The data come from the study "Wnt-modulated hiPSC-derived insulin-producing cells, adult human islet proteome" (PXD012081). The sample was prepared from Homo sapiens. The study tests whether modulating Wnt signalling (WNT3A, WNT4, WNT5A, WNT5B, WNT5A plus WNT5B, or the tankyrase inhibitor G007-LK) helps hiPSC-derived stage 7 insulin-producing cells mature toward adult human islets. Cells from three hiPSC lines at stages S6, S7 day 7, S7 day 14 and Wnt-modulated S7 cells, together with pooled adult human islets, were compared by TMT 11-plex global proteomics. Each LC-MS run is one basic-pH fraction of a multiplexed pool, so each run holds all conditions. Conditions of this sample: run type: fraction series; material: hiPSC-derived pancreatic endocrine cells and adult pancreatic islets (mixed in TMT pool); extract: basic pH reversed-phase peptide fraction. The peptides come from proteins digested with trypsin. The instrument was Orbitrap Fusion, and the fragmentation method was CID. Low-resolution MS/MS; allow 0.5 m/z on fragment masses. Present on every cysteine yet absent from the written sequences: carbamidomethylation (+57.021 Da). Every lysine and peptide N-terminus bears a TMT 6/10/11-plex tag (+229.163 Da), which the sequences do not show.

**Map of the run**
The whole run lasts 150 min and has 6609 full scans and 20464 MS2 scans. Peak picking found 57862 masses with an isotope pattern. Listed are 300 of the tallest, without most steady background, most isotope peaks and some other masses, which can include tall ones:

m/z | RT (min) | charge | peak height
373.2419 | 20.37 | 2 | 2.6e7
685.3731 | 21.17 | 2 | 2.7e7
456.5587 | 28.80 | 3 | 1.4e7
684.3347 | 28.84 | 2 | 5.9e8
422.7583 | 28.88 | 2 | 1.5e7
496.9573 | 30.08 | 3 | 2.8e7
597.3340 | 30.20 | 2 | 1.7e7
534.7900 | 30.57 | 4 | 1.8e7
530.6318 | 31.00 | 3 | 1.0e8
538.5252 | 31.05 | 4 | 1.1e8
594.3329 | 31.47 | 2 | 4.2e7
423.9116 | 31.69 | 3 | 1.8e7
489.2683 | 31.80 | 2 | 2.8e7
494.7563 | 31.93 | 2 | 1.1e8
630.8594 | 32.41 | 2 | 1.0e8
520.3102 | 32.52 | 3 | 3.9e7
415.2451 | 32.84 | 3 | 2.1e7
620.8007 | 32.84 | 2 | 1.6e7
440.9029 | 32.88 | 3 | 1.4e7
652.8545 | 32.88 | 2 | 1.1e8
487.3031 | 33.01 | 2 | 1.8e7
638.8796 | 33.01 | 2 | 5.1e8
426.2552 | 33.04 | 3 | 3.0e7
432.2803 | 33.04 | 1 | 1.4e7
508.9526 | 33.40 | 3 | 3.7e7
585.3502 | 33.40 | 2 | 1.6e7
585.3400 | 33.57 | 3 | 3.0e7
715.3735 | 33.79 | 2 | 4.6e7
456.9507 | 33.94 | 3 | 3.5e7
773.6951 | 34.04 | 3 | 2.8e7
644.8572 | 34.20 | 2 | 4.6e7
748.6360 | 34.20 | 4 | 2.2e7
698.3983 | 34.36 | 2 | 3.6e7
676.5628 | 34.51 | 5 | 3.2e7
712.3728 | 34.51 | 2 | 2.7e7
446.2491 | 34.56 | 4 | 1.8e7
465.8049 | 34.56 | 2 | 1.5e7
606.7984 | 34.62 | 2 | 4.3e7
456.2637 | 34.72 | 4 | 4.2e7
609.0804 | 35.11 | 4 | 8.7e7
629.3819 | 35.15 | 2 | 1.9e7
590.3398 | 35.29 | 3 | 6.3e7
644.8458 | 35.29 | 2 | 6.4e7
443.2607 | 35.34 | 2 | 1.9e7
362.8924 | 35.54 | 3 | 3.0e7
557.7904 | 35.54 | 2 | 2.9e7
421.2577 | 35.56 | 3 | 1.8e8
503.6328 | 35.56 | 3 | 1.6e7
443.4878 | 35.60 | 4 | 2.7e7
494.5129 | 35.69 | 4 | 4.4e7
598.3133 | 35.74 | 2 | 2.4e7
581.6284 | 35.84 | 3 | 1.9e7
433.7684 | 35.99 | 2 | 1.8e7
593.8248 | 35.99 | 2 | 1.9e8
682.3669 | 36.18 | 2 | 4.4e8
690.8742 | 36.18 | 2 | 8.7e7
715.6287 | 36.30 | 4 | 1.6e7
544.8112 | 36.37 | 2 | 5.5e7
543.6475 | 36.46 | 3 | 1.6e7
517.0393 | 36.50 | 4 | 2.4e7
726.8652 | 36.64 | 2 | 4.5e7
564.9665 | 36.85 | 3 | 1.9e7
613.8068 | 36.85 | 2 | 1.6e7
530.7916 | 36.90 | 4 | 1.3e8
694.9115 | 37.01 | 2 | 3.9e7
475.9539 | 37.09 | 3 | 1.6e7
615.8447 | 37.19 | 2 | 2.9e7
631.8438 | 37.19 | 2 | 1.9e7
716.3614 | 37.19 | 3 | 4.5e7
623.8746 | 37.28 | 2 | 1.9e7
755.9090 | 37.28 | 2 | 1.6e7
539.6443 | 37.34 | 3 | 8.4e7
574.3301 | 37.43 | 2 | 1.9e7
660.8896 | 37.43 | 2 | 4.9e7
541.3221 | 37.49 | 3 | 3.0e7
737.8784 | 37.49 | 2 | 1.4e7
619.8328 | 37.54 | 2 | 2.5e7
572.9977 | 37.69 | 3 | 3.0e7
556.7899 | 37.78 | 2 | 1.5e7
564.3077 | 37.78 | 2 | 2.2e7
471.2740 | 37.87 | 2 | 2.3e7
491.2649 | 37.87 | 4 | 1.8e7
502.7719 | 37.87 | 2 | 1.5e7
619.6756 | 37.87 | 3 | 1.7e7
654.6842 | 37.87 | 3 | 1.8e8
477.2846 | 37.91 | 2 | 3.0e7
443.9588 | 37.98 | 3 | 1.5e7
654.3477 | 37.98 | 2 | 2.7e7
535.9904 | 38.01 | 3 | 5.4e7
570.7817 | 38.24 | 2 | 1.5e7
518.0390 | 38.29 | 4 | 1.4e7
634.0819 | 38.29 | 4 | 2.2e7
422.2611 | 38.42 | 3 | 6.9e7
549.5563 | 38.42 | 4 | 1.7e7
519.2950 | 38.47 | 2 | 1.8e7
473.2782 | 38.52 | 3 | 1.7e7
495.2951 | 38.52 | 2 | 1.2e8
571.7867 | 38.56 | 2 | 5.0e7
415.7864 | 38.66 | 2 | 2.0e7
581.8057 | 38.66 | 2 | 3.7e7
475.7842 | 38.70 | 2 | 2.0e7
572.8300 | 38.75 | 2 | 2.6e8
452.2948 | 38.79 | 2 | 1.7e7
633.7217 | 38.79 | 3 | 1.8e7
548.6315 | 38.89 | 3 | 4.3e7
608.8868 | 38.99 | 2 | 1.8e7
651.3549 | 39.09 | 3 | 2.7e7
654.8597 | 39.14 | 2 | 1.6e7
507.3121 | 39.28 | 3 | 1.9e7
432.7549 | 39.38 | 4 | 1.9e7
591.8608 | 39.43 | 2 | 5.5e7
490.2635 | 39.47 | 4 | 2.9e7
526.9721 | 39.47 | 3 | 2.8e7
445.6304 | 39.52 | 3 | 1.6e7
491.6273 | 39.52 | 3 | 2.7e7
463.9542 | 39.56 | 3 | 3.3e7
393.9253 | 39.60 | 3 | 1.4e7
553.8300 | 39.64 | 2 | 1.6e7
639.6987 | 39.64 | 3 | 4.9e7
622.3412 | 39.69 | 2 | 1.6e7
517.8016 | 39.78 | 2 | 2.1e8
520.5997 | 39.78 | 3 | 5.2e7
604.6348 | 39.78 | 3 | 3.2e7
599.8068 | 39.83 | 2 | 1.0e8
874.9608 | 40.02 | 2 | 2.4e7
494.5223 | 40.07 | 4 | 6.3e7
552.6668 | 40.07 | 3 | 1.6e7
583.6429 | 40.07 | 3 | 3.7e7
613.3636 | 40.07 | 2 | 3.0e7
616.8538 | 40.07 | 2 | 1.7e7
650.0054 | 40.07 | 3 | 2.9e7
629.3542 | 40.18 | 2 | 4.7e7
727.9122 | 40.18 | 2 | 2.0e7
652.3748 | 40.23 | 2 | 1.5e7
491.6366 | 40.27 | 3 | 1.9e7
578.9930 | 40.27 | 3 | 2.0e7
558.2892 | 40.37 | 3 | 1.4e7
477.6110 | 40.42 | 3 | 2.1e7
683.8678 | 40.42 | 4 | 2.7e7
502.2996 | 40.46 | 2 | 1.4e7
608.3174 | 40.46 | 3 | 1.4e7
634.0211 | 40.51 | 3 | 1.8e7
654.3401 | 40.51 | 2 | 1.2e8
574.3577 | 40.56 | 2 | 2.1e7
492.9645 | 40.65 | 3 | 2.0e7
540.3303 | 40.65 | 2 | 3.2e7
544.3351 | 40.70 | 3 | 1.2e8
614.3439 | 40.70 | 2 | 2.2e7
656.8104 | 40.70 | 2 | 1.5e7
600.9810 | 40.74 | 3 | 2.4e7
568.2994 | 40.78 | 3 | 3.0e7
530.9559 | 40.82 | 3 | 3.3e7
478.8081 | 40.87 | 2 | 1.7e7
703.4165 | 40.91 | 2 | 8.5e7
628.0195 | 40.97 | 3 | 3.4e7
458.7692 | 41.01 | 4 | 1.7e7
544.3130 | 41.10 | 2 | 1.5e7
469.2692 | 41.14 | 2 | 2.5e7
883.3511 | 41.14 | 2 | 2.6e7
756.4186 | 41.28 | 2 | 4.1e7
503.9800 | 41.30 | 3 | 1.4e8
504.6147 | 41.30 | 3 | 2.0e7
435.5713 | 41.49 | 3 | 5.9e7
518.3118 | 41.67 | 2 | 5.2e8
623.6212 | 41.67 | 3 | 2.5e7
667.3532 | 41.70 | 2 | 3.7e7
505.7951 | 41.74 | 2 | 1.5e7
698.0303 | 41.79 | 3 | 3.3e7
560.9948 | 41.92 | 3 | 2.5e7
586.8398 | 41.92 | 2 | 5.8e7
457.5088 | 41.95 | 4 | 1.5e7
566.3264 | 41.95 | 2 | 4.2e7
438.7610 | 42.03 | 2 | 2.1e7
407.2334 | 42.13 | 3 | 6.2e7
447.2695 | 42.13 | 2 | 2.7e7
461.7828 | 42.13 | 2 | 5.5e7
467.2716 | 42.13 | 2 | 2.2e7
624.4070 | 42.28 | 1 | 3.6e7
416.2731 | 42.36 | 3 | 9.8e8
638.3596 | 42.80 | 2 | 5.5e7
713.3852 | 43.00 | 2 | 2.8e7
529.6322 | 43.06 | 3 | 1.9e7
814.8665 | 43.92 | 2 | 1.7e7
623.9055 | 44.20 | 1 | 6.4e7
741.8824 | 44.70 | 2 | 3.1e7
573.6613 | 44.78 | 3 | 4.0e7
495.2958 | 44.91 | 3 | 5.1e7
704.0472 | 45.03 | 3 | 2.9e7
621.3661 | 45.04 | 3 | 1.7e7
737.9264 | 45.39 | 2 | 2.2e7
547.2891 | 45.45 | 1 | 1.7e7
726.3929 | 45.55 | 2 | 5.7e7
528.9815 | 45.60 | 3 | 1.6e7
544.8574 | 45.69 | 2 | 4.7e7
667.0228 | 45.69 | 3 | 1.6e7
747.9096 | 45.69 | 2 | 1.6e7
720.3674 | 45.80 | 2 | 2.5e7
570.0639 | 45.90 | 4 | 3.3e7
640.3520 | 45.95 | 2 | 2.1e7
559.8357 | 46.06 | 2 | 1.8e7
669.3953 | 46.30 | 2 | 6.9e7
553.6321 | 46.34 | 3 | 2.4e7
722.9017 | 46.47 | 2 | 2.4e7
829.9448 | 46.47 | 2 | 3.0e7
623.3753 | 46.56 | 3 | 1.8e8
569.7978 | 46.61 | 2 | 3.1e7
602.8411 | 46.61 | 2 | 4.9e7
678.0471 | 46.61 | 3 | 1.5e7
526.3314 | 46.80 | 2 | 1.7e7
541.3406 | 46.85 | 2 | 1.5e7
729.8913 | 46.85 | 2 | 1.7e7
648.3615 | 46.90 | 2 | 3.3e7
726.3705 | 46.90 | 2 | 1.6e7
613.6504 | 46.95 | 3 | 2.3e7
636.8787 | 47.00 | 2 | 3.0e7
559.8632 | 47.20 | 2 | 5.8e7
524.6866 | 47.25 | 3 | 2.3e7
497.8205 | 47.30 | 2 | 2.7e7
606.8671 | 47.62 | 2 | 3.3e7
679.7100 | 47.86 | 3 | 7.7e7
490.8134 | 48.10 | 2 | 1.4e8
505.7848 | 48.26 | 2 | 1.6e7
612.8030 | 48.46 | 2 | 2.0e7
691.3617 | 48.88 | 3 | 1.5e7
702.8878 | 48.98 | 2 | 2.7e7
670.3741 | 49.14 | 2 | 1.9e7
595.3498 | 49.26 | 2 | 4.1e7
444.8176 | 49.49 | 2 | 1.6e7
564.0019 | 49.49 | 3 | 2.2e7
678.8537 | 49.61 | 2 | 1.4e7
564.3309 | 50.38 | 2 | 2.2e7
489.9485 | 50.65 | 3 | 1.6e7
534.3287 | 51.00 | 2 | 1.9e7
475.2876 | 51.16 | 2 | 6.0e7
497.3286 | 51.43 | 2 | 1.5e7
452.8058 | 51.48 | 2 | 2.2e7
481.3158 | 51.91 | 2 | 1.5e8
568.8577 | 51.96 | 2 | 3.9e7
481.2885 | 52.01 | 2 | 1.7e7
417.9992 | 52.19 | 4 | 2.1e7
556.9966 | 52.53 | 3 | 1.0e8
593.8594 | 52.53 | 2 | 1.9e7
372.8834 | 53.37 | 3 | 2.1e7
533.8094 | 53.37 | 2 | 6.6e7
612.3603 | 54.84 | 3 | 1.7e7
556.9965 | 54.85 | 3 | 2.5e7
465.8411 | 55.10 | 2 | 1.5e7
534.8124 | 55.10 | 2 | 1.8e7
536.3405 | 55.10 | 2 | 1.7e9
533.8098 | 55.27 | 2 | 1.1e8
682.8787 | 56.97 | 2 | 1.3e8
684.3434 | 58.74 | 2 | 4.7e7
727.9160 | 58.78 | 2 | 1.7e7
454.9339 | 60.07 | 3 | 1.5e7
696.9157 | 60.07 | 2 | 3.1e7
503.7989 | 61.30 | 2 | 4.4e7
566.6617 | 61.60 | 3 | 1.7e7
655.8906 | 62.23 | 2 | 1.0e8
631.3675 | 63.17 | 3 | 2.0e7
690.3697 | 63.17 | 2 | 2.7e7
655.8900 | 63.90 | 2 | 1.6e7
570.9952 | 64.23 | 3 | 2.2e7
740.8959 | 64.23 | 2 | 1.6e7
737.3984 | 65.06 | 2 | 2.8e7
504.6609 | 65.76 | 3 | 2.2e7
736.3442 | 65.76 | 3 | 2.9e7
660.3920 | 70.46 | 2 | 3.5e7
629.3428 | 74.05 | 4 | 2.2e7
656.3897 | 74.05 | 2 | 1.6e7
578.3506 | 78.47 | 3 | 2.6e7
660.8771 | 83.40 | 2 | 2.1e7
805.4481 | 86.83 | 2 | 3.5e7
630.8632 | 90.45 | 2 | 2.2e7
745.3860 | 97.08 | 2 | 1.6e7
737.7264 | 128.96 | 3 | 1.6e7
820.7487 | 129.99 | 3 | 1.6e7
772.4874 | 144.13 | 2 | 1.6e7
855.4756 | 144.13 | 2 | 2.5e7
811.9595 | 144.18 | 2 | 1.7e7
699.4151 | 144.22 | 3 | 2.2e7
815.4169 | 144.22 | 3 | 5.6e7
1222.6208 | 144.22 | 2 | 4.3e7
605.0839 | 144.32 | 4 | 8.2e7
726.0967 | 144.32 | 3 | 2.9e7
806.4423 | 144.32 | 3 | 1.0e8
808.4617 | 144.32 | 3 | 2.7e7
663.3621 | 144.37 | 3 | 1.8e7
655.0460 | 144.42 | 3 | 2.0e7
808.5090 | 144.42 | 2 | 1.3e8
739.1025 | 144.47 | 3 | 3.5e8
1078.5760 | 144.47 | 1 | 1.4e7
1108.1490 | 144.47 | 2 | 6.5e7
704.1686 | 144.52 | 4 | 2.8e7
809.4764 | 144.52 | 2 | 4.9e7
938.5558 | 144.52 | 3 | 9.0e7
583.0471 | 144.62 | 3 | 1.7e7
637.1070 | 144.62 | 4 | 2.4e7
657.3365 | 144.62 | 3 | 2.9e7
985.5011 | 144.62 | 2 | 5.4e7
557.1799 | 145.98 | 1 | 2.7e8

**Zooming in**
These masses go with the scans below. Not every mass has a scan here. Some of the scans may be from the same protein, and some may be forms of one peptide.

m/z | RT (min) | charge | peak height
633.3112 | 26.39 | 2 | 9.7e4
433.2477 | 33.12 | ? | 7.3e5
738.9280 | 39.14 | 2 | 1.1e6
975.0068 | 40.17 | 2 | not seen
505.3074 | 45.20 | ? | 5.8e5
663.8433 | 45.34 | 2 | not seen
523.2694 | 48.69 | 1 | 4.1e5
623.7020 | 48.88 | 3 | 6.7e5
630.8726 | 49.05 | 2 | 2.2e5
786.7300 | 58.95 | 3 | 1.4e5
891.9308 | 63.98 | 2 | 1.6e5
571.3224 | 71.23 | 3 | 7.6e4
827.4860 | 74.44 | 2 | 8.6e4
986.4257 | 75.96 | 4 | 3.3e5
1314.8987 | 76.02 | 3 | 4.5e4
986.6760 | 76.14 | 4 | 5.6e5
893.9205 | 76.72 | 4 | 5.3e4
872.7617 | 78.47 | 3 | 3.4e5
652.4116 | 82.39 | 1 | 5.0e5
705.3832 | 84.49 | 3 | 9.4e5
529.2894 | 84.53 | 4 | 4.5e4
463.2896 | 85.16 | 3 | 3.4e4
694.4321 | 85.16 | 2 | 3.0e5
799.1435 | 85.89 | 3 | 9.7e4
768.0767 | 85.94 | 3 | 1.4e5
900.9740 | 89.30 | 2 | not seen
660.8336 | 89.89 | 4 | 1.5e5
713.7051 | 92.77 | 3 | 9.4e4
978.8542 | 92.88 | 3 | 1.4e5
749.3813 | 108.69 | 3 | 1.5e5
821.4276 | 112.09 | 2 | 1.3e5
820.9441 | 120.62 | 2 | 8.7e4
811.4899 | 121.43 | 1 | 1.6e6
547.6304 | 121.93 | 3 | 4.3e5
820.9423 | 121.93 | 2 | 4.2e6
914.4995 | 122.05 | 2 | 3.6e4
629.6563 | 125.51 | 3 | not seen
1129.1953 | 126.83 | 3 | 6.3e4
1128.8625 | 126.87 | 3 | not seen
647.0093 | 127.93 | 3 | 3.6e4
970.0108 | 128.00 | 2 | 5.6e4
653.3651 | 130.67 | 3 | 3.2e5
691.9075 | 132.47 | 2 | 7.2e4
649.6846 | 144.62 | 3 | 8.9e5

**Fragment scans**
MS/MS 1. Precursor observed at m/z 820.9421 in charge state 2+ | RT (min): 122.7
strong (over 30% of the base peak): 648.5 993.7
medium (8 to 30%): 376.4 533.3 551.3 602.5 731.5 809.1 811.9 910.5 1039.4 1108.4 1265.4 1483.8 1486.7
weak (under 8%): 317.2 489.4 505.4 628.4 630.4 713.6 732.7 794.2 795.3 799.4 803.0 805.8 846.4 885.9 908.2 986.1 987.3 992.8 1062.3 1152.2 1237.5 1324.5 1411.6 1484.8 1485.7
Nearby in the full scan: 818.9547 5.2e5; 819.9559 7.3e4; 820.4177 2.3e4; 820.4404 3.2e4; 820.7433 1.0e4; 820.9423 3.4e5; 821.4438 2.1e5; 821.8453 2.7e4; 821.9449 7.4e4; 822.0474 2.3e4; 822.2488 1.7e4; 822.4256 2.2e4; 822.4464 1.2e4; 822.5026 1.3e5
Best hit: SSEN(deam)FDELLK (99%)
Fragment ions: 376.4 is y1, 489.4 is y2, 602.5 is y3, 731.5 is y4, 846.4 is y5, 993.7 is y6, 1108.4 is y7, 1324.5 is y9, 317.2 is b1, 533.3 is b3, 648.5 is b4, 795.3 is b5, 910.5 is b6, 1039.4 is b7, 1265.4 is b9, 713.6 is y4-H2O, 630.4 is b4-H2O, 505.4 is a3, 811.9 is p-H2O++

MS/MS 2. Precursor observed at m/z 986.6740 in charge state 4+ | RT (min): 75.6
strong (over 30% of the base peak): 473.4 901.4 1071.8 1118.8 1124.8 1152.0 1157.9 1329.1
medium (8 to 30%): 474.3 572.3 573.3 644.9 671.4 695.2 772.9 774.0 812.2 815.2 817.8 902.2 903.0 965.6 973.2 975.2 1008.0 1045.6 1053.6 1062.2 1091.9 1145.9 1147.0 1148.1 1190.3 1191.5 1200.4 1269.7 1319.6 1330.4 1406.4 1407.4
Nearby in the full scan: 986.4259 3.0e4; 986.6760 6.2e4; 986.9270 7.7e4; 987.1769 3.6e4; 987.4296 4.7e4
Best hit: CSDGYYGDSTAGTSSDCQPCPCPGGSSCAVVPK with an M+1 precursor (60%); or CSDGYYGDSTAGTSSDCQ(deam)PCPCPGGSSCAVVPK (5%)
Fragment ions (first sequence): 473.4 is y2, 572.3 is y3, 671.4 is y4, 772.9 is y13++, 901.4 is y15++, 965.6 is y16++, 1045.6 is y17++, 812.2 is b5, 975.2 is b6, 1406.4 is b11, 1071.8 is b18++, 1200.4 is b20++, 1319.6 is b22-H2O++, 1190.3 is y20++ or y10, 474.3 is y2 isotope, 573.3 is y3 isotope, 1407.4 is b11 isotope

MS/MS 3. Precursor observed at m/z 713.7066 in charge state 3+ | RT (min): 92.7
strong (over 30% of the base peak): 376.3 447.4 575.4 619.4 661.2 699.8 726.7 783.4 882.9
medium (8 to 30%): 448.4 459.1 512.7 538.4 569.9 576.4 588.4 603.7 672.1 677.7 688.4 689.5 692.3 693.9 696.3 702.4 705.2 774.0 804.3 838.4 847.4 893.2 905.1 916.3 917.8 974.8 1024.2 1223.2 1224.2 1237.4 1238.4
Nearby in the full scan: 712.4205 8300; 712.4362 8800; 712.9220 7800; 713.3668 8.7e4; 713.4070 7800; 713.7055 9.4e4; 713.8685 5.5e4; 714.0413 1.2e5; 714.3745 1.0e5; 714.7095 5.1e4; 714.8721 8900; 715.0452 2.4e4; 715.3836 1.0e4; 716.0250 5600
Best hit: MQVSETCTGPMLQAK (99%)
Fragment ions: 376.3 is y1, 447.4 is y2, 575.4 is y3, 688.4 is y4, 459.1 is y6++, 588.4 is b3, 804.3 is b5, 661.2 is b10++, 726.7 is b11++, 882.9 is b14++, 774.0 is b12-H2O++, 448.4 is y2 isotope, 576.4 is y3 isotope, 689.5 is y4 isotope

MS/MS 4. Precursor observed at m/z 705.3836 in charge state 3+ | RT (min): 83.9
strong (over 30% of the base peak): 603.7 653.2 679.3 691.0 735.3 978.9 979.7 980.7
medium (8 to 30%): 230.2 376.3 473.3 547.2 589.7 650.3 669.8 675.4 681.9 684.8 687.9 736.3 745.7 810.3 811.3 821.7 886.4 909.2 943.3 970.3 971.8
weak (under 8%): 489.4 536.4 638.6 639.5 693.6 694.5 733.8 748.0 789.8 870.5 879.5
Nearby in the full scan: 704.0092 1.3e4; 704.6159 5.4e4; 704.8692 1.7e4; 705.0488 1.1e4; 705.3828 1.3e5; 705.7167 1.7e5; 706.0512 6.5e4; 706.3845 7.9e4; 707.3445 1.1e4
Best hit: NEFDKLVCNCK (99%)
Fragment ions: 376.3 is y1, 536.4 is y2, 650.3 is y3, 810.3 is y4, 909.2 is y5, 748.0 is y8++, 821.7 is y9++, 886.4 is y10++, 473.3 is b2, 735.3 is b4, 547.2 is b5++, 603.7 is b6++, 653.2 is b7++, 789.8 is b9++, 736.3 is b4 isotope, 811.3 is y4 isotope

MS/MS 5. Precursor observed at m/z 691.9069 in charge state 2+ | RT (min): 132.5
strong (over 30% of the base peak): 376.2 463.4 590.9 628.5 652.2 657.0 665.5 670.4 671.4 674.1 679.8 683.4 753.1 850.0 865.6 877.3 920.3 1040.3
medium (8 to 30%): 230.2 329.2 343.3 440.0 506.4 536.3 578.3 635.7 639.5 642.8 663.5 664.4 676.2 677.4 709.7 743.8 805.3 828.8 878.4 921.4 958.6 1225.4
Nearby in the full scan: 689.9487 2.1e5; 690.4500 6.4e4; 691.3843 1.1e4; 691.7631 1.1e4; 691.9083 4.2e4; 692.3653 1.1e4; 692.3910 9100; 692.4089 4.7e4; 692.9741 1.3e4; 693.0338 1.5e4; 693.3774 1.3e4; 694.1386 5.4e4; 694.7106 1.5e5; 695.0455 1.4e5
Best hit: LYWLDSK (95%)
Fragment ions: 376.2 is y1, 578.3 is y3, 877.3 is y5, 1040.3 is y6, 343.3 is b1, 805.3 is b4, 920.3 is b5, 878.4 is y5 isotope, 921.4 is b5 isotope

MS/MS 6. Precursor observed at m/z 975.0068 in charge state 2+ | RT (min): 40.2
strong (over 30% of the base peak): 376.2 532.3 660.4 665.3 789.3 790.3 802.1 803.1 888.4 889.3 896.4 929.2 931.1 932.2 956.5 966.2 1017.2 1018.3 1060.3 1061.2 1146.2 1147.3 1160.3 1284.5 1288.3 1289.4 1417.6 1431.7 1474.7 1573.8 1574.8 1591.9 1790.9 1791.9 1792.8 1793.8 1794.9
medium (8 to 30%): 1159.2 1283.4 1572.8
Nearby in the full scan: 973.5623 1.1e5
Best hit: QCFHEEVEQGVK with an M+1 precursor (99%)
Fragment ions: 376.2 is y1, 532.3 is y3, 660.4 is y4, 789.3 is y5, 888.4 is y6, 1017.2 is y7, 1146.2 is y8, 1283.4 is y9, 665.3 is b3, 802.1 is b4, 931.1 is b5, 1060.3 is b6, 1159.2 is b7, 1288.3 is b8, 1572.8 is b11

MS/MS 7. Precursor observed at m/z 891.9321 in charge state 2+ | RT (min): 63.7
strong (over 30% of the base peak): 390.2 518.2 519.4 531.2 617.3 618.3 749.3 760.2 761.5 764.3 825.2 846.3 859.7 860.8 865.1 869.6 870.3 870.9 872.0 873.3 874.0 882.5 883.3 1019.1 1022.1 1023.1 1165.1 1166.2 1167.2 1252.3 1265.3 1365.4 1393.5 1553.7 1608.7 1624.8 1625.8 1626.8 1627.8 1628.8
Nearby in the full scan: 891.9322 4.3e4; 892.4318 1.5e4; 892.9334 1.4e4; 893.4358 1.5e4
Best hit: CQVFEETQ(deam)IGGER (98%)
Fragment ions: 531.2 is y5, 761.5 is y7, 1019.1 is y9, 1166.2 is y10, 1265.3 is y11, 1393.5 is y12, 390.2 is b1, 518.2 is b2, 617.3 is b3, 764.3 is b4, 1252.3 is b8, 1365.4 is b9, 1608.7 is b12, 882.5 is p-H2O++, 618.3 is b3 isotope, 1167.2 is y10 isotope

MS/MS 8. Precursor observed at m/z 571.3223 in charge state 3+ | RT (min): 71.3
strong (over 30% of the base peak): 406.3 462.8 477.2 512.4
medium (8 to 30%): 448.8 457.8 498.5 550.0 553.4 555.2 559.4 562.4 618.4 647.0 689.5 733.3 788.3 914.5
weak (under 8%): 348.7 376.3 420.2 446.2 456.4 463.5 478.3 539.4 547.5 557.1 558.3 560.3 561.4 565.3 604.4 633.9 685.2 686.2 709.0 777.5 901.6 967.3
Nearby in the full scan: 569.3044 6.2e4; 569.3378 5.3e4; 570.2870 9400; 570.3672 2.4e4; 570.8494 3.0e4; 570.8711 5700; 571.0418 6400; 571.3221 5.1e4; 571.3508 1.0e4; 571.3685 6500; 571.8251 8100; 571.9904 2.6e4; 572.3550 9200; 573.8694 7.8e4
Best hit: SQ(deam)IHDIVLVGGSTR (95%)
Fragment ions: 420.2 is y4, 477.2 is y5, 901.6 is y9, 633.9 is y12++, 446.2 is b2, 559.4 is b3, 348.7 is b4++, 406.3 is b5++, 462.8 is b6++, 512.4 is b7++, 618.4 is b9++, 647.0 is b10++, 558.3 is y6-H2O, 689.5 is y7 or y13-H2O++, 478.3 is y5 isotope

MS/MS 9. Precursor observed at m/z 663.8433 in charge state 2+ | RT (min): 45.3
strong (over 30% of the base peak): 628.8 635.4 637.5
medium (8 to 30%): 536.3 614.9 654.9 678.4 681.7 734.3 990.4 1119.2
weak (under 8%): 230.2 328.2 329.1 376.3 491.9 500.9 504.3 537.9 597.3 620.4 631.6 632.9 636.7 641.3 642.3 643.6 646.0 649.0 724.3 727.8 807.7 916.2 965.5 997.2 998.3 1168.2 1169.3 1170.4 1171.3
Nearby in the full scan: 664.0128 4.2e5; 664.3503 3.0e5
Best hit: no reliable match

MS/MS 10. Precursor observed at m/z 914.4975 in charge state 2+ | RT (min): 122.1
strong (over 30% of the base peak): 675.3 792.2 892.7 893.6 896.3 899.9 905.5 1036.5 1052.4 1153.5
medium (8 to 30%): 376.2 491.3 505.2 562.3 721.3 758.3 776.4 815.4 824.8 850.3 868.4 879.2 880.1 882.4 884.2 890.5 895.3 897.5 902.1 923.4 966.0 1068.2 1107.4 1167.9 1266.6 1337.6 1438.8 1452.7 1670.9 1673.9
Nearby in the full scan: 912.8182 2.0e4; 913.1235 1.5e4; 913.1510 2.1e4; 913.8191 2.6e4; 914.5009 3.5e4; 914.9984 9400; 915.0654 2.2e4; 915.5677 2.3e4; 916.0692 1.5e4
Best hit: CTALTFIASEEK (99%)
Fragment ions: 376.2 is y1, 505.2 is y2, 721.3 is y4, 792.2 is y5, 1052.4 is y7, 1153.5 is y8, 1266.6 is y9, 1337.6 is y10, 1438.8 is y11, 491.3 is b2, 562.3 is b3, 675.3 is b4, 776.4 is b5, 923.4 is b6, 1036.5 is b7, 1107.4 is b8, 1452.7 is b11, 758.3 is b5-H2O

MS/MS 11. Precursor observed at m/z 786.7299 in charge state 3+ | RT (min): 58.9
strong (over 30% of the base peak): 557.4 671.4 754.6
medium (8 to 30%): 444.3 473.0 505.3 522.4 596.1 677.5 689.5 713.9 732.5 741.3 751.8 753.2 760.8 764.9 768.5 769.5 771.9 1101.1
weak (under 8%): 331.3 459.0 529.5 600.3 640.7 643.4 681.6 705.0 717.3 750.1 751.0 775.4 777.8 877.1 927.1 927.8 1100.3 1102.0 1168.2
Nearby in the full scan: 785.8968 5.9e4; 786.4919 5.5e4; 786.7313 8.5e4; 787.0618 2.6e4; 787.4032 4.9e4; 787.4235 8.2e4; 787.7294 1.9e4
Best hit: NKNEVFYQCPDQMAR (99%)
Fragment ions: 505.3 is y4, 717.3 is y6, 473.0 is b4++, 522.4 is b5++, 596.1 is b6++, 677.5 is b7++, 741.3 is b8++, 732.5 is b8-H2O++

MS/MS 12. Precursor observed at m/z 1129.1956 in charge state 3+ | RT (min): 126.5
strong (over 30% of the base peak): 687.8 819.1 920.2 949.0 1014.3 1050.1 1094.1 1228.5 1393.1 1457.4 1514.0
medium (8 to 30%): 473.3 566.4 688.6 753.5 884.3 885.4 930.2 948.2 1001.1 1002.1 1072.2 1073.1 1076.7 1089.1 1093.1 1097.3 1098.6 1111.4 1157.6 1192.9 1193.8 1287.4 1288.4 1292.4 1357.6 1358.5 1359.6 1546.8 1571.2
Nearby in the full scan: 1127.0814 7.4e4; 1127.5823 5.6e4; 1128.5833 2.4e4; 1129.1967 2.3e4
Best hit: KQDDADQDMMMAGMASQAAQEAEINAR with an M+1 precursor (35%); or KQDDADQ(deam)DMMMAGMASQAAQEAEINAR (20%); or KQ(deam)DDADQDMMMAGMASQAAQEAEINAR (10%); or KQDDADQDMMMAGMASQ(deam)AAQEAEINAR (5%)
Fragment ions (first sequence): 930.2 is y8, 1001.1 is y9, 1072.2 is y10, 1287.4 is y12, 1358.5 is y13, 566.4 is b6++, 687.8 is b8++, 753.5 is b9++, 819.1 is b10++, 884.3 is b11++, 920.2 is b12++, 948.2 is b13++, 1014.3 is b14++, 1093.1 is b16++, 1192.9 is b18++, 1228.5 is b19++, 1292.4 is b20++, 1357.6 is b8-NH3, 473.3 is y4 or b4++, 1073.1 is y10 isotope, 1359.6 is y13 isotope

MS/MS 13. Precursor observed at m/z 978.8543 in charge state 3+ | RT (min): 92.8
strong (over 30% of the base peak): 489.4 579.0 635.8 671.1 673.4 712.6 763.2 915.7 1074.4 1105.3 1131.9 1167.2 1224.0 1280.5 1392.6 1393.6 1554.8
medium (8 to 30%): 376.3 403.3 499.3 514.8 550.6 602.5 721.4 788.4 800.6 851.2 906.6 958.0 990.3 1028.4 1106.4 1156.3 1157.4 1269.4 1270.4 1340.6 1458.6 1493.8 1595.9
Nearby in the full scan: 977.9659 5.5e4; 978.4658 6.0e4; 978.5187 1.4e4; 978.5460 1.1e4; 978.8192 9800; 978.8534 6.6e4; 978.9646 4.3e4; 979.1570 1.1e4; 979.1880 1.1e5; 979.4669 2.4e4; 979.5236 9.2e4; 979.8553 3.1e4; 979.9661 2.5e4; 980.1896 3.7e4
Best hit: RAAAASAAEAGIATTGTEDSDDALLK (99%)
Fragment ions: 376.3 is y1, 489.4 is y2, 602.5 is y3, 673.4 is y4, 788.4 is y5, 990.3 is y7, 1105.3 is y8, 1392.6 is y11, 1493.8 is y12, 1028.4 is b9, 514.8 is b9++, 550.6 is b10++, 579.0 is b11++, 1269.4 is b12, 635.8 is b12++, 1340.6 is b13, 671.1 is b13++, 721.4 is b14++, 800.6 is b16++, 851.2 is b17++, 915.7 is b18++, 1074.4 is b21++, 1131.9 is b22++, 1167.2 is b23++, 1224.0 is b24++, 1280.5 is b25++, 906.6 is b18-H2O++, 1106.4 is y8 isotope, 1270.4 is b12 isotope, 1393.6 is y11 isotope

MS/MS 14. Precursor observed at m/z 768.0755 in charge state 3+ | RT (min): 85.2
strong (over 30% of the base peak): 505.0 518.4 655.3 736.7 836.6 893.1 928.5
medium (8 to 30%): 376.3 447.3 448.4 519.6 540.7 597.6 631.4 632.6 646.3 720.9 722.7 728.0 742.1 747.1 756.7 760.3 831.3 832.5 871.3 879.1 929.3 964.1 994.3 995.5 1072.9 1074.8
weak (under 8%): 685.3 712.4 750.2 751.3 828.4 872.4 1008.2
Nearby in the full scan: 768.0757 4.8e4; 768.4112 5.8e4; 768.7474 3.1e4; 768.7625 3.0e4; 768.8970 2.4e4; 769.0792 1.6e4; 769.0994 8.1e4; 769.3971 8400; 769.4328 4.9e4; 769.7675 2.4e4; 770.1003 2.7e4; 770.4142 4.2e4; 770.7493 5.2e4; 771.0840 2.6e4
Best hit: DIQVGEHANDYAEIAAK (99%)
Fragment ions: 376.3 is y1, 447.3 is y2, 518.4 is y3, 631.4 is y4, 760.3 is y5, 831.3 is y6, 994.3 is y7, 685.3 is b4, 871.3 is b6, 1008.2 is b7, 505.0 is b7++, 540.7 is b8++, 597.6 is b9++, 655.3 is b10++, 736.7 is b11++, 836.6 is b13++, 893.1 is b14++, 928.5 is b15++, 964.1 is b16++, 448.4 is y2 isotope, 519.6 is y3 isotope, 832.5 is y6 isotope, 872.4 is b6 isotope

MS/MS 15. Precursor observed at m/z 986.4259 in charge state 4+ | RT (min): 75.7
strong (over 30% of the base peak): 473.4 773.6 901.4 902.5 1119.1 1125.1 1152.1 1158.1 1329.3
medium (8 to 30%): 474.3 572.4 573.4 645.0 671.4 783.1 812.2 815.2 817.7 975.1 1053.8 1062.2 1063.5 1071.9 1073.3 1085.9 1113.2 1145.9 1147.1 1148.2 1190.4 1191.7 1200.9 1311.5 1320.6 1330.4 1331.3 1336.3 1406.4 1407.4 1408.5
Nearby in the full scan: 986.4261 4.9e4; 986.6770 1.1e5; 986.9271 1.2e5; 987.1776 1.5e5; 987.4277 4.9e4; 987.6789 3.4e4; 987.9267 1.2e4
Best hit: CSDGYYGDSTAGTSSDCQPCPCPGGSSCAVVPK (90%)
Fragment ions: 473.4 is y2, 572.4 is y3, 671.4 is y4, 902.5 is y6, 901.4 is y15++, 812.2 is b5, 1406.4 is b11, 1190.4 is y10 or y20++, 474.3 is y2 isotope, 573.4 is y3 isotope, 1407.4 is b11 isotope

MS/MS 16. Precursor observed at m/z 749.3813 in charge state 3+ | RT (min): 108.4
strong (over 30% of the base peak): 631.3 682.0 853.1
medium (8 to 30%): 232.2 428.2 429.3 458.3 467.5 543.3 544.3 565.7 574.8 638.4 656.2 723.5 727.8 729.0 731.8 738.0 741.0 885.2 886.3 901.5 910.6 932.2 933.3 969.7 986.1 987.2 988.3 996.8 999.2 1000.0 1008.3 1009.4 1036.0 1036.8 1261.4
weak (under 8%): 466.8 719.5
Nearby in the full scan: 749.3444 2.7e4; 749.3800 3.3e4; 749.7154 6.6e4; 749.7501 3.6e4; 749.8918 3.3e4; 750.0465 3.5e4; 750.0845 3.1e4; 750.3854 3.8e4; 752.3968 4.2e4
Best hit: ACADATLSQITNN(deam)IDPVGR (25%); or ACADATLSQ(deam)ITNNIDPVGR (10%)
Fragment ions (first sequence): 428.2 is y4, 543.3 is y5, 656.2 is y6, 885.2 is y8, 986.1 is y9, 932.2 is b7, 466.8 is b7++, 631.3 is b10++, 738.0 is b12++, 1008.3 is b17++, 429.3 is y4 isotope

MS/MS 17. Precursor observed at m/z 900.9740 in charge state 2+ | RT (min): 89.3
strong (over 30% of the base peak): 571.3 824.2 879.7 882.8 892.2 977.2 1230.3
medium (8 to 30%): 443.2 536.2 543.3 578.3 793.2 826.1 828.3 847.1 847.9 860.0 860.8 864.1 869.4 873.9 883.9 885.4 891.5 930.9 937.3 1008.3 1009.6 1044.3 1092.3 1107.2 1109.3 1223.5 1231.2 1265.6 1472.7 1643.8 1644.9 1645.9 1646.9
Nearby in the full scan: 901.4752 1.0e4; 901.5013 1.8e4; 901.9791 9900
Best hit: GYQMDLATGVCK (99%)
Fragment ions: 536.2 is y2, 793.2 is y5, 864.1 is y6, 977.2 is y7, 1223.5 is y9, 578.3 is b3, 824.2 is b5, 937.3 is b6, 1008.3 is b7, 1109.3 is b8, 1265.6 is b10, 1092.3 is y8 or b8-NH3, 892.2 is p-H2O++

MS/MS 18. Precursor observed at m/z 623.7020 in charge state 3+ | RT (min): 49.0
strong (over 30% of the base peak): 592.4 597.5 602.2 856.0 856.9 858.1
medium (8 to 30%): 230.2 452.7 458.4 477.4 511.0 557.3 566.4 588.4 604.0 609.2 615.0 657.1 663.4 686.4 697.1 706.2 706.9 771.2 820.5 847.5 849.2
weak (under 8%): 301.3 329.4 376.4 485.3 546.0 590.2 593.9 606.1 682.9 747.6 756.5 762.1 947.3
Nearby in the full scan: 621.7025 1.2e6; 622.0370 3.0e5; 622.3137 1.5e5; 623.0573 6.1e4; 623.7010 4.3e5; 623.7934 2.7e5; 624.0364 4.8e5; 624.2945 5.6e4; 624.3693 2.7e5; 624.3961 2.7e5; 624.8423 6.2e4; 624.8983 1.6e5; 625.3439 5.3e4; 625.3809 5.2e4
Best hit: VQ(deam)VEYKGETK (99%)
Fragment ions: 376.4 is y1, 477.4 is y2, 663.4 is y4, 511.0 is y5++, 592.4 is y6++, 657.1 is y7++, 706.9 is y8++, 771.2 is y9++, 329.4 is b1, 458.4 is b2, 557.3 is b3, 686.4 is b4, 604.0 is b6++, 697.1 is b8++, 747.6 is b9++, 588.4 is y3-H2O, 762.1 is y9-H2O++, 301.3 is a1

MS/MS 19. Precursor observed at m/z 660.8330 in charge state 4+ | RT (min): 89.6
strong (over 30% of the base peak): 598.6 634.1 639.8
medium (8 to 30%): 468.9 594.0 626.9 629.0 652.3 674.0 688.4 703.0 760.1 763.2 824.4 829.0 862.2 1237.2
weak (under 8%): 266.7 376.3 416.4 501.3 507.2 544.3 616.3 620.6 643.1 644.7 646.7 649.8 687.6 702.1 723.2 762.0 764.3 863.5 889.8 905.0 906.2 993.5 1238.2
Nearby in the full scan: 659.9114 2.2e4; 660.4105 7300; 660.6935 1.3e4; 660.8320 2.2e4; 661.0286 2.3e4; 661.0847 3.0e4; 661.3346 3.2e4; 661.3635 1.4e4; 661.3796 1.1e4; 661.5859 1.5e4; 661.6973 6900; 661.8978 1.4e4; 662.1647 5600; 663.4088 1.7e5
Best hit: QEFEVMEDHAGTYGLGDRK (99%)
Fragment ions: 376.3 is y1, 266.7 is y2++, 598.6 is y9++, 702.1 is y11++, 760.1 is y12++, 824.4 is y13++, 889.8 is y14++, 626.9 is y15+++, 763.2 is b4, 862.2 is b5, 993.5 is b6, 1237.2 is b8, 687.6 is b9++, 723.2 is b10++, 616.3 is b3-H2O, 468.9 is y11+++ or b2-H2O, 634.1 is b3 or y10++, 764.3 is b4 isotope, 1238.2 is b8 isotope

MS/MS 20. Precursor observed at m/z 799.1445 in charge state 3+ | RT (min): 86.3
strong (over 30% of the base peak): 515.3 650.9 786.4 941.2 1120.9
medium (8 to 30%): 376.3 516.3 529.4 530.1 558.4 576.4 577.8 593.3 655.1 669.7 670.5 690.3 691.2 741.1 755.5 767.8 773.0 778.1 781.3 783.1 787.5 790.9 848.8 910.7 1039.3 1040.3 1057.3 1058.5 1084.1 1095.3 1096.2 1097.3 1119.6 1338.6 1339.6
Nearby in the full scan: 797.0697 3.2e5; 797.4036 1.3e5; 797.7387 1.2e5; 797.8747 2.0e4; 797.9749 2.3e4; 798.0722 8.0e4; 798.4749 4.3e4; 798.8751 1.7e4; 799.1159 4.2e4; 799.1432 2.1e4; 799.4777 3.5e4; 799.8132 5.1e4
Best hit: GLN(deam)GQKPPGATEPITVK (95%)
Fragment ions: 376.3 is y1, 576.4 is y3, 786.4 is y5, 1338.6 is y11, 669.7 is y11++, 848.8 is y12++, 941.2 is y14++, 515.3 is b3, 529.4 is b6++, 577.8 is b7++, 655.1 is b9++, 690.3 is b10++, 741.1 is b11++, 910.7 is b14++, 558.4 is y3-H2O, 516.3 is b3 isotope, 787.5 is y5 isotope

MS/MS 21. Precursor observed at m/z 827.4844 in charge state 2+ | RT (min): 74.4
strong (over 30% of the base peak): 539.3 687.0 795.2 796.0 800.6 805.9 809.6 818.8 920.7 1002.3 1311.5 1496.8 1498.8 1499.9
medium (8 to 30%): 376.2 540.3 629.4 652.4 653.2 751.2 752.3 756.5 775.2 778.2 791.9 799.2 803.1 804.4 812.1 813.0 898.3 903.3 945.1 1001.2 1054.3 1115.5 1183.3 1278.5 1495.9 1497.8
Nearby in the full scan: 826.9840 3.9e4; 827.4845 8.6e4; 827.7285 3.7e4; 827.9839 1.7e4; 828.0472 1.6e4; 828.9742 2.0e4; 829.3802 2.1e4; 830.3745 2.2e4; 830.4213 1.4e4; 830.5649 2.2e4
Best hit: LGNQNAALAVQAVR (60%)
Fragment ions: 1311.5 is y13, 809.6 is b6-H2O, 756.5 is b5 or y7, 898.3 is b7 or y9, 818.8 is p-H2O++

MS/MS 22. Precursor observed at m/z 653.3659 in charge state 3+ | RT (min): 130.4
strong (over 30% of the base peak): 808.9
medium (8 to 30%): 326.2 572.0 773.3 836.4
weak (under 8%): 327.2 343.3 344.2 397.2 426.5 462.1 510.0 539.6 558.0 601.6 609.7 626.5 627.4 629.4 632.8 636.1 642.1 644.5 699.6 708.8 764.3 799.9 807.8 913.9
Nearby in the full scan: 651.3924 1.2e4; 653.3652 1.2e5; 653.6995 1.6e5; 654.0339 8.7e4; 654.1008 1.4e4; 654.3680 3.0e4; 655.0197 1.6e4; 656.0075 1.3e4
Best hit: not identified

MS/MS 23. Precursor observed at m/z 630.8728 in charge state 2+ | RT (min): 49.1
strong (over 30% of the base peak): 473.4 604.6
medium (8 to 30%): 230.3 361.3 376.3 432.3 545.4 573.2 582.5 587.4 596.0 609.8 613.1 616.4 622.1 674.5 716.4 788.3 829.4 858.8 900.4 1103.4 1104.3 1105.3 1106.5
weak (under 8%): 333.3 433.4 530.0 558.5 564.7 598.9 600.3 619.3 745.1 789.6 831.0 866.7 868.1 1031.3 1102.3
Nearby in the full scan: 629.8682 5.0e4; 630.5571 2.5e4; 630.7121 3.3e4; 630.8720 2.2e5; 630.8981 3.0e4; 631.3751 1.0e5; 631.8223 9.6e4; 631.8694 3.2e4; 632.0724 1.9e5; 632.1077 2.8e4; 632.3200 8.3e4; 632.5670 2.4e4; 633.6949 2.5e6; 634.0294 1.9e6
Best hit: MALENPK (99%)
Fragment ions: 376.3 is y1, 473.4 is y2, 587.4 is y3, 716.4 is y4, 829.4 is y5, 900.4 is y6, 361.3 is b1, 432.3 is b2, 545.4 is b3, 674.5 is b4, 788.3 is b5, 333.3 is a1, 622.1 is p-H2O++, 433.4 is b2 isotope

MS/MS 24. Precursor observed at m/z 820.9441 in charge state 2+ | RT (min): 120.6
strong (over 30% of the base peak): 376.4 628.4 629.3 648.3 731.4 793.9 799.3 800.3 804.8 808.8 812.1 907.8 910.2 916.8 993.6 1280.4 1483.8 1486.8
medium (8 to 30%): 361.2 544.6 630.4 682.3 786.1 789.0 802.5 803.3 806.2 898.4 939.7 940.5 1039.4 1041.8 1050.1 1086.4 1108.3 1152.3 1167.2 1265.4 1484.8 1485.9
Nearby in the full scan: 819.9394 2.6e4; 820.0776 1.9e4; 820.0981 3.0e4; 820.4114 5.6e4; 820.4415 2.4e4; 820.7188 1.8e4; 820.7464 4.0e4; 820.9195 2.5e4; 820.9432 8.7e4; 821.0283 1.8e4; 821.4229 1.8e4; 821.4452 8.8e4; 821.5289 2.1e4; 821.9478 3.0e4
Same precursor as scan 1, but 2 min earlier. Recurring here: that scan's b4, b6, b7, b9, y1, y4, y6 and y7.
Best hit: SSEN(deam)FDELLK (99%)
Fragment ions: 376.4 is y1, 731.4 is y4, 993.6 is y6, 1108.3 is y7, 648.3 is b4, 910.2 is b6, 1039.4 is b7, 1152.3 is b8, 1265.4 is b9, 812.1 is p-H2O++

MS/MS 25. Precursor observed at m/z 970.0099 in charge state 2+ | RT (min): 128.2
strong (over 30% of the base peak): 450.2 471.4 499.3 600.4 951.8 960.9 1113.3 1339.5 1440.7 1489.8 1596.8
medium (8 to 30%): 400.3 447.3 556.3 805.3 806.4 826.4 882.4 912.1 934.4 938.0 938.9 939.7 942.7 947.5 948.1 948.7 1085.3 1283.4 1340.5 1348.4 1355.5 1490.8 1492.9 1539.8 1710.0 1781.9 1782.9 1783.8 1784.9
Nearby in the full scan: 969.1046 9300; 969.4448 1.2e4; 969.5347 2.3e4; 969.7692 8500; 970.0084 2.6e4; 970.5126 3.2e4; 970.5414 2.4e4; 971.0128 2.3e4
Best hit: LGVTPEGQSYLDQFR (90%)
Fragment ions: 450.2 is y3, 1339.5 is y11, 1440.7 is y12, 1539.8 is y13, 1596.8 is y14, 400.3 is b2, 499.3 is b3, 600.4 is b4, 826.4 is b6, 1489.8 is b12, 471.4 is a3, 960.9 is p-H2O++, 1340.5 is y11 isotope, 1490.8 is b12 isotope

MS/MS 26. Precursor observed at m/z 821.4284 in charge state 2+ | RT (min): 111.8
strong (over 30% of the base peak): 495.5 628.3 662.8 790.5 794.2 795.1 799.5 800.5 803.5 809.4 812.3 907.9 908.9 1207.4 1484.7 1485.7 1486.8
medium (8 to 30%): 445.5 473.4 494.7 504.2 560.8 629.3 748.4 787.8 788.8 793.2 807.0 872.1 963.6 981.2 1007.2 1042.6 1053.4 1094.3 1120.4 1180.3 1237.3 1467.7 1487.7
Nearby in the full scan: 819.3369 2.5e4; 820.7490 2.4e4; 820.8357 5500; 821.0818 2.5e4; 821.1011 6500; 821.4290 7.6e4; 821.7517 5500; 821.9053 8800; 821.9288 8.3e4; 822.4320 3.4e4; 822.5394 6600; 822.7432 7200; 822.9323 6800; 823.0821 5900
Best hit: GGTGSGFTSLLMER (99%)
Fragment ions: 748.4 is y6, 1053.4 is y9, 793.2 is b7, 981.2 is b9, 1094.3 is b10, 1207.4 is b11, 1467.7 is b13, 1180.3 is y11-NH3, 628.3 is b6-H2O, 963.6 is b9-H2O, 812.3 is p-H2O++, 629.3 is b6-H2O isotope

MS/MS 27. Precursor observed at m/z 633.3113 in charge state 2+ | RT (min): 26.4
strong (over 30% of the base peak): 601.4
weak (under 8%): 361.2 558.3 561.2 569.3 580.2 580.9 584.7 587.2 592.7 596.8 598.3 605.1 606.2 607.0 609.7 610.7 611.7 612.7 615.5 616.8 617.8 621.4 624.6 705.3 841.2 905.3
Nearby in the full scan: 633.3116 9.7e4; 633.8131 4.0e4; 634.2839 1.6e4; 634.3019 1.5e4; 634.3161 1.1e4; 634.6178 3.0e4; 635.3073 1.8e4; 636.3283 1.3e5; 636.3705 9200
Best hit: AQM(ox)EAEWR (90%)
Fragment ions: 361.2 is y2, 905.3 is b6, 624.6 is p-H2O++

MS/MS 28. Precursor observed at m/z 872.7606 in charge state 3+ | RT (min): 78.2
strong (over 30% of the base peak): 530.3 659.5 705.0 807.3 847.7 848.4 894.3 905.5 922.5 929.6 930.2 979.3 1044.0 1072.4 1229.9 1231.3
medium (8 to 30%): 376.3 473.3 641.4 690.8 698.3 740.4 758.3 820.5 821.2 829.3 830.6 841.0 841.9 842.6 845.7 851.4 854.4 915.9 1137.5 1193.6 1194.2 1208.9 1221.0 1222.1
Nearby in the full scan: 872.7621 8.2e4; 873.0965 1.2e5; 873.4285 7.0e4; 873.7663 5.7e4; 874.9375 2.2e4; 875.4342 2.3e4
Best hit: unknown

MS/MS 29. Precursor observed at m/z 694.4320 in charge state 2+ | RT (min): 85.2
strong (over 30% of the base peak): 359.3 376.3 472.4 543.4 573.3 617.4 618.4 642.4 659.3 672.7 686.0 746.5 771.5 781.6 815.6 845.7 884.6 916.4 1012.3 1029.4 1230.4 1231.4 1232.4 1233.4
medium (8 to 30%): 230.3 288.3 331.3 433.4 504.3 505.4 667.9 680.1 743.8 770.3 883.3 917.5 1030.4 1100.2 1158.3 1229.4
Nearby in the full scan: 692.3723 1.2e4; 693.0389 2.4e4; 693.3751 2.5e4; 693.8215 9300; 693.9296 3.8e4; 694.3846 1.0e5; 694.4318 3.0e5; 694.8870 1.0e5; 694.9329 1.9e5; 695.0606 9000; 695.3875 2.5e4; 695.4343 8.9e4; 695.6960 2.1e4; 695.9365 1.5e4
Best hit: DIDVVIQK (98%)
Fragment ions: 376.3 is y1, 504.3 is y2, 617.4 is y3, 815.6 is y5, 573.3 is b3, 771.5 is b5, 884.6 is b6

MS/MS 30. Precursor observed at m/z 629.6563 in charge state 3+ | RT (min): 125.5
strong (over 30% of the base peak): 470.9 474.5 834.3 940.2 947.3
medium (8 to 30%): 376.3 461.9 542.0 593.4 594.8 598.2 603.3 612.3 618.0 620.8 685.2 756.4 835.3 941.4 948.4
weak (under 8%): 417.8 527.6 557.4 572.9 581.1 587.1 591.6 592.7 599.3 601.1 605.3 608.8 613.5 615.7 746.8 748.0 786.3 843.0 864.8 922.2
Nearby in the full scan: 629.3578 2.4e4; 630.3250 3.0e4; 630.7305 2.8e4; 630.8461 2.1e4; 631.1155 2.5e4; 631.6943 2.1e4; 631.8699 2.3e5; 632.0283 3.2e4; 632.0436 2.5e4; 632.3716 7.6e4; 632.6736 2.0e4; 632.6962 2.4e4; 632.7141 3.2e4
Best hit: VYLDNLPSASMYER (99%)
Fragment ions: 598.2 is y4, 685.2 is y5, 756.4 is y6, 940.2 is y8, 470.9 is y8++, 605.3 is b3, 834.3 is b5, 947.3 is b6, 581.1 is y4-NH3, 922.2 is y8-H2O, 592.7 is b9-H2O++, 835.3 is b5 isotope, 948.4 is b6 isotope

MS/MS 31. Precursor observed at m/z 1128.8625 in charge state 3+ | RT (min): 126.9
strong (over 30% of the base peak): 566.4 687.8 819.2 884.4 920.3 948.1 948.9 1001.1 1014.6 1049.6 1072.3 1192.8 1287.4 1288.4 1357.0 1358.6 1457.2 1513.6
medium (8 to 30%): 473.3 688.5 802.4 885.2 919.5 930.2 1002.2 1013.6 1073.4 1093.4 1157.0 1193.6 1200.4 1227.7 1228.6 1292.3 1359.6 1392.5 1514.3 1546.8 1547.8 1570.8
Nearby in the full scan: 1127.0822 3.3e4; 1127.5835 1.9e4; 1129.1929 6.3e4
Best hit: KQDDADQDMMMAGMASQAAQEAEINAR (99%)
Fragment ions: 473.3 is y4, 802.4 is y7, 930.2 is y8, 1072.3 is y10, 1200.4 is y11, 1287.4 is y12, 1358.6 is y13, 1546.8 is y15, 566.4 is b6++, 687.8 is b8++, 819.2 is b10++, 884.4 is b11++, 920.3 is b12++, 948.9 is b13++, 1049.6 is b15++, 1093.4 is b16++, 1157.0 is b17++, 1192.8 is b18++, 1292.3 is b20++, 1357.0 is b21++, 1392.5 is b22++, 1513.6 is b24++, 1073.4 is y10 isotope, 1359.6 is y13 isotope, 1547.8 is y15 isotope

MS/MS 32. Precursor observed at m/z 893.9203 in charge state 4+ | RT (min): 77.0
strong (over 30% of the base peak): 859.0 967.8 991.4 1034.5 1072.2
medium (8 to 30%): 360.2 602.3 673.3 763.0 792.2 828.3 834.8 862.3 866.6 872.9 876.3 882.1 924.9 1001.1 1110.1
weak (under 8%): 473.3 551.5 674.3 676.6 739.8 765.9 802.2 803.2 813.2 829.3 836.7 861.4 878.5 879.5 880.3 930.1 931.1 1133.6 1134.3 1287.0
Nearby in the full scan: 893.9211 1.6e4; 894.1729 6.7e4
Best hit: RKQDDADQDMMM(ox)AGM(ox)ASQAAQEAEINAR (30%); or RKQDDADQDMM(ox)MAGM(ox)ASQAAQEAEINAR (25%); or RKQDDADQDM(ox)MMAGM(ox)ASQAAQEAEINAR (20%); or RKQDDADQDMM(ox)M(ox)AGMASQAAQEAEINAR (10%)
Fragment ions (first sequence): 360.2 is y3, 473.3 is y4, 602.3 is y5, 673.3 is y6, 802.2 is y7, 1001.1 is y9, 1072.2 is y10, 551.5 is b5++, 765.9 is b9++, 1034.5 is b14++, 763.0 is b16+++, 967.8 is b22+++, 991.4 is b23+++, 1110.1 is b26+++, 1133.6 is b27+++, 674.3 is y6 isotope, 803.2 is y7 isotope

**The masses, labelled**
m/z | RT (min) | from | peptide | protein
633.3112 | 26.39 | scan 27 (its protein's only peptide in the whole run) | AQM(ox)EAEWR | C8orf33 (rests on one peptide)
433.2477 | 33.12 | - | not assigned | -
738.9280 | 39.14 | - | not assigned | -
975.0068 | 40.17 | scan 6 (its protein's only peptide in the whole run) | QCFHEEVEQGVK with an M+1 precursor | TMED3 (rests on one peptide)
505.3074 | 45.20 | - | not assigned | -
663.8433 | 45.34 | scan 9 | not assigned | -
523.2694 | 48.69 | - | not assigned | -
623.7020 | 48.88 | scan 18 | VQ(deam)VEYKGETK | HSPA8 (or a close relative)
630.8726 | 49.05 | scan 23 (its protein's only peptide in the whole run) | MALENPK | SOX3 (rests on one peptide)
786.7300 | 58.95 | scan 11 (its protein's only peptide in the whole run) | NKNEVFYQCPDQMAR | FBXO3 (rests on one peptide)
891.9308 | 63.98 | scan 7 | CQVFEETQ(deam)IGGER | CCT7
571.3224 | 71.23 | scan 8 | SQ(deam)IHDIVLVGGSTR | HSPA8
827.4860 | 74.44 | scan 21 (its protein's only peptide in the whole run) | LGNQNAALAVQAVR (uncertain) | AGAP3, if the peptide is right (rests on one peptide)
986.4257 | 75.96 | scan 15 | CSDGYYGDSTAGTSSDCQPCPCPGGSSCAVVPK | LAMC1
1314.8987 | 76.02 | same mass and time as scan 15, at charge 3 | CSDGYYGDSTAGTSSDCQPCPCPGGSSCAVVPK | LAMC1
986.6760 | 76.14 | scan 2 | CSDGYYGDSTAGTSSDCQPCPCPGGSSCAVVPK with an M+1 precursor (uncertain) | LAMC1, if the peptide is right
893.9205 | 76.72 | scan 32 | RKQDDADQDMMM(ox)AGM(ox)ASQAAQEAEINAR (site uncertain) | LAMC1
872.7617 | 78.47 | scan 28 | not assigned | -
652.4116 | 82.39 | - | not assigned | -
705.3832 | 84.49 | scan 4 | NEFDKLVCNCK | LAMC1
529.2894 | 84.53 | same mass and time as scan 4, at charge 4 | NEFDKLVCNCK | LAMC1
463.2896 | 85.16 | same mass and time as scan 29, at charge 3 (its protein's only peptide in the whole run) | DIDVVIQK | PARP8 (rests on one peptide)
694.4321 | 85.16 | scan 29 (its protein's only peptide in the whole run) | DIDVVIQK | PARP8 (rests on one peptide)
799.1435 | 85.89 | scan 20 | GLN(deam)GQKPPGATEPITVK | ELAVL2
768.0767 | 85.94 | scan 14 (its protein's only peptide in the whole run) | DIQVGEHANDYAEIAAK | TMED9 (rests on one peptide)
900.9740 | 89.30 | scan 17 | GYQMDLATGVCK | VLDLR
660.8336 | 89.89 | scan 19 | QEFEVMEDHAGTYGLGDRK | MAPT
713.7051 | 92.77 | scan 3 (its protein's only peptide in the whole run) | MQVSETCTGPMLQAK | POF1B (rests on one peptide)
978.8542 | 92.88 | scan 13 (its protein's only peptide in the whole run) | RAAAASAAEAGIATTGTEDSDDALLK | PSMD4 (rests on one peptide)
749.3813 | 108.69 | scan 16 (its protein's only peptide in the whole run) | ACADATLSQITNN(deam)IDPVGR (only a guess) | GNB1, if the peptide is right (rests on one peptide)
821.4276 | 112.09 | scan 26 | GGTGSGFTSLLMER | TUBA1A (or a close relative)
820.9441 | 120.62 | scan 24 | SSEN(deam)FDELLK | CRABP1
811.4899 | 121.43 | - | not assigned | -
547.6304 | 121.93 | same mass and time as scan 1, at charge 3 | SSEN(deam)FDELLK | CRABP1
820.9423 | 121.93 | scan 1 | SSEN(deam)FDELLK | CRABP1
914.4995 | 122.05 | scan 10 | CTALTFIASEEK | WDR4
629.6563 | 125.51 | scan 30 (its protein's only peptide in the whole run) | VYLDNLPSASMYER | PPWD1 (rests on one peptide)
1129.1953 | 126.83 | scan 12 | KQDDADQDMMMAGMASQAAQEAEINAR with an M+1 precursor (only a guess) | LAMC1, if the peptide is right
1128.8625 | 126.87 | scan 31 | KQDDADQDMMMAGMASQAAQEAEINAR | LAMC1
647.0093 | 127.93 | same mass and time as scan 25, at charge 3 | LGVTPEGQSYLDQFR | WASHC4
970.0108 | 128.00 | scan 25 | LGVTPEGQSYLDQFR | WASHC4
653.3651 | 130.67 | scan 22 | not assigned | -
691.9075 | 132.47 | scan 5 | LYWLDSK | VLDLR
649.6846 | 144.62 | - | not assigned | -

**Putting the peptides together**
- Scans 4, 15, 31 and 32: 4 peptides of Laminin subunit gamma-1 (LAMC1, P11047). These scans cover residues 298-308, 754-786 and 1477-1504 of its 1609 residues. Scans 2 and 12 may belong here too.
- Scans 5 and 17: 2 peptides of Very low-density lipoprotein receptor (VLDLR, P98155). These scans cover residues 424-435 and 614-620 of its 873 residues.
- Scans 8 and 18: 2 peptides of Heat shock cognate 71 kDa protein (HSPA8, P11142). These scans cover residues 103-112 and 329-342 of its 646 residues. 1 of the peptides could also come from a close relative.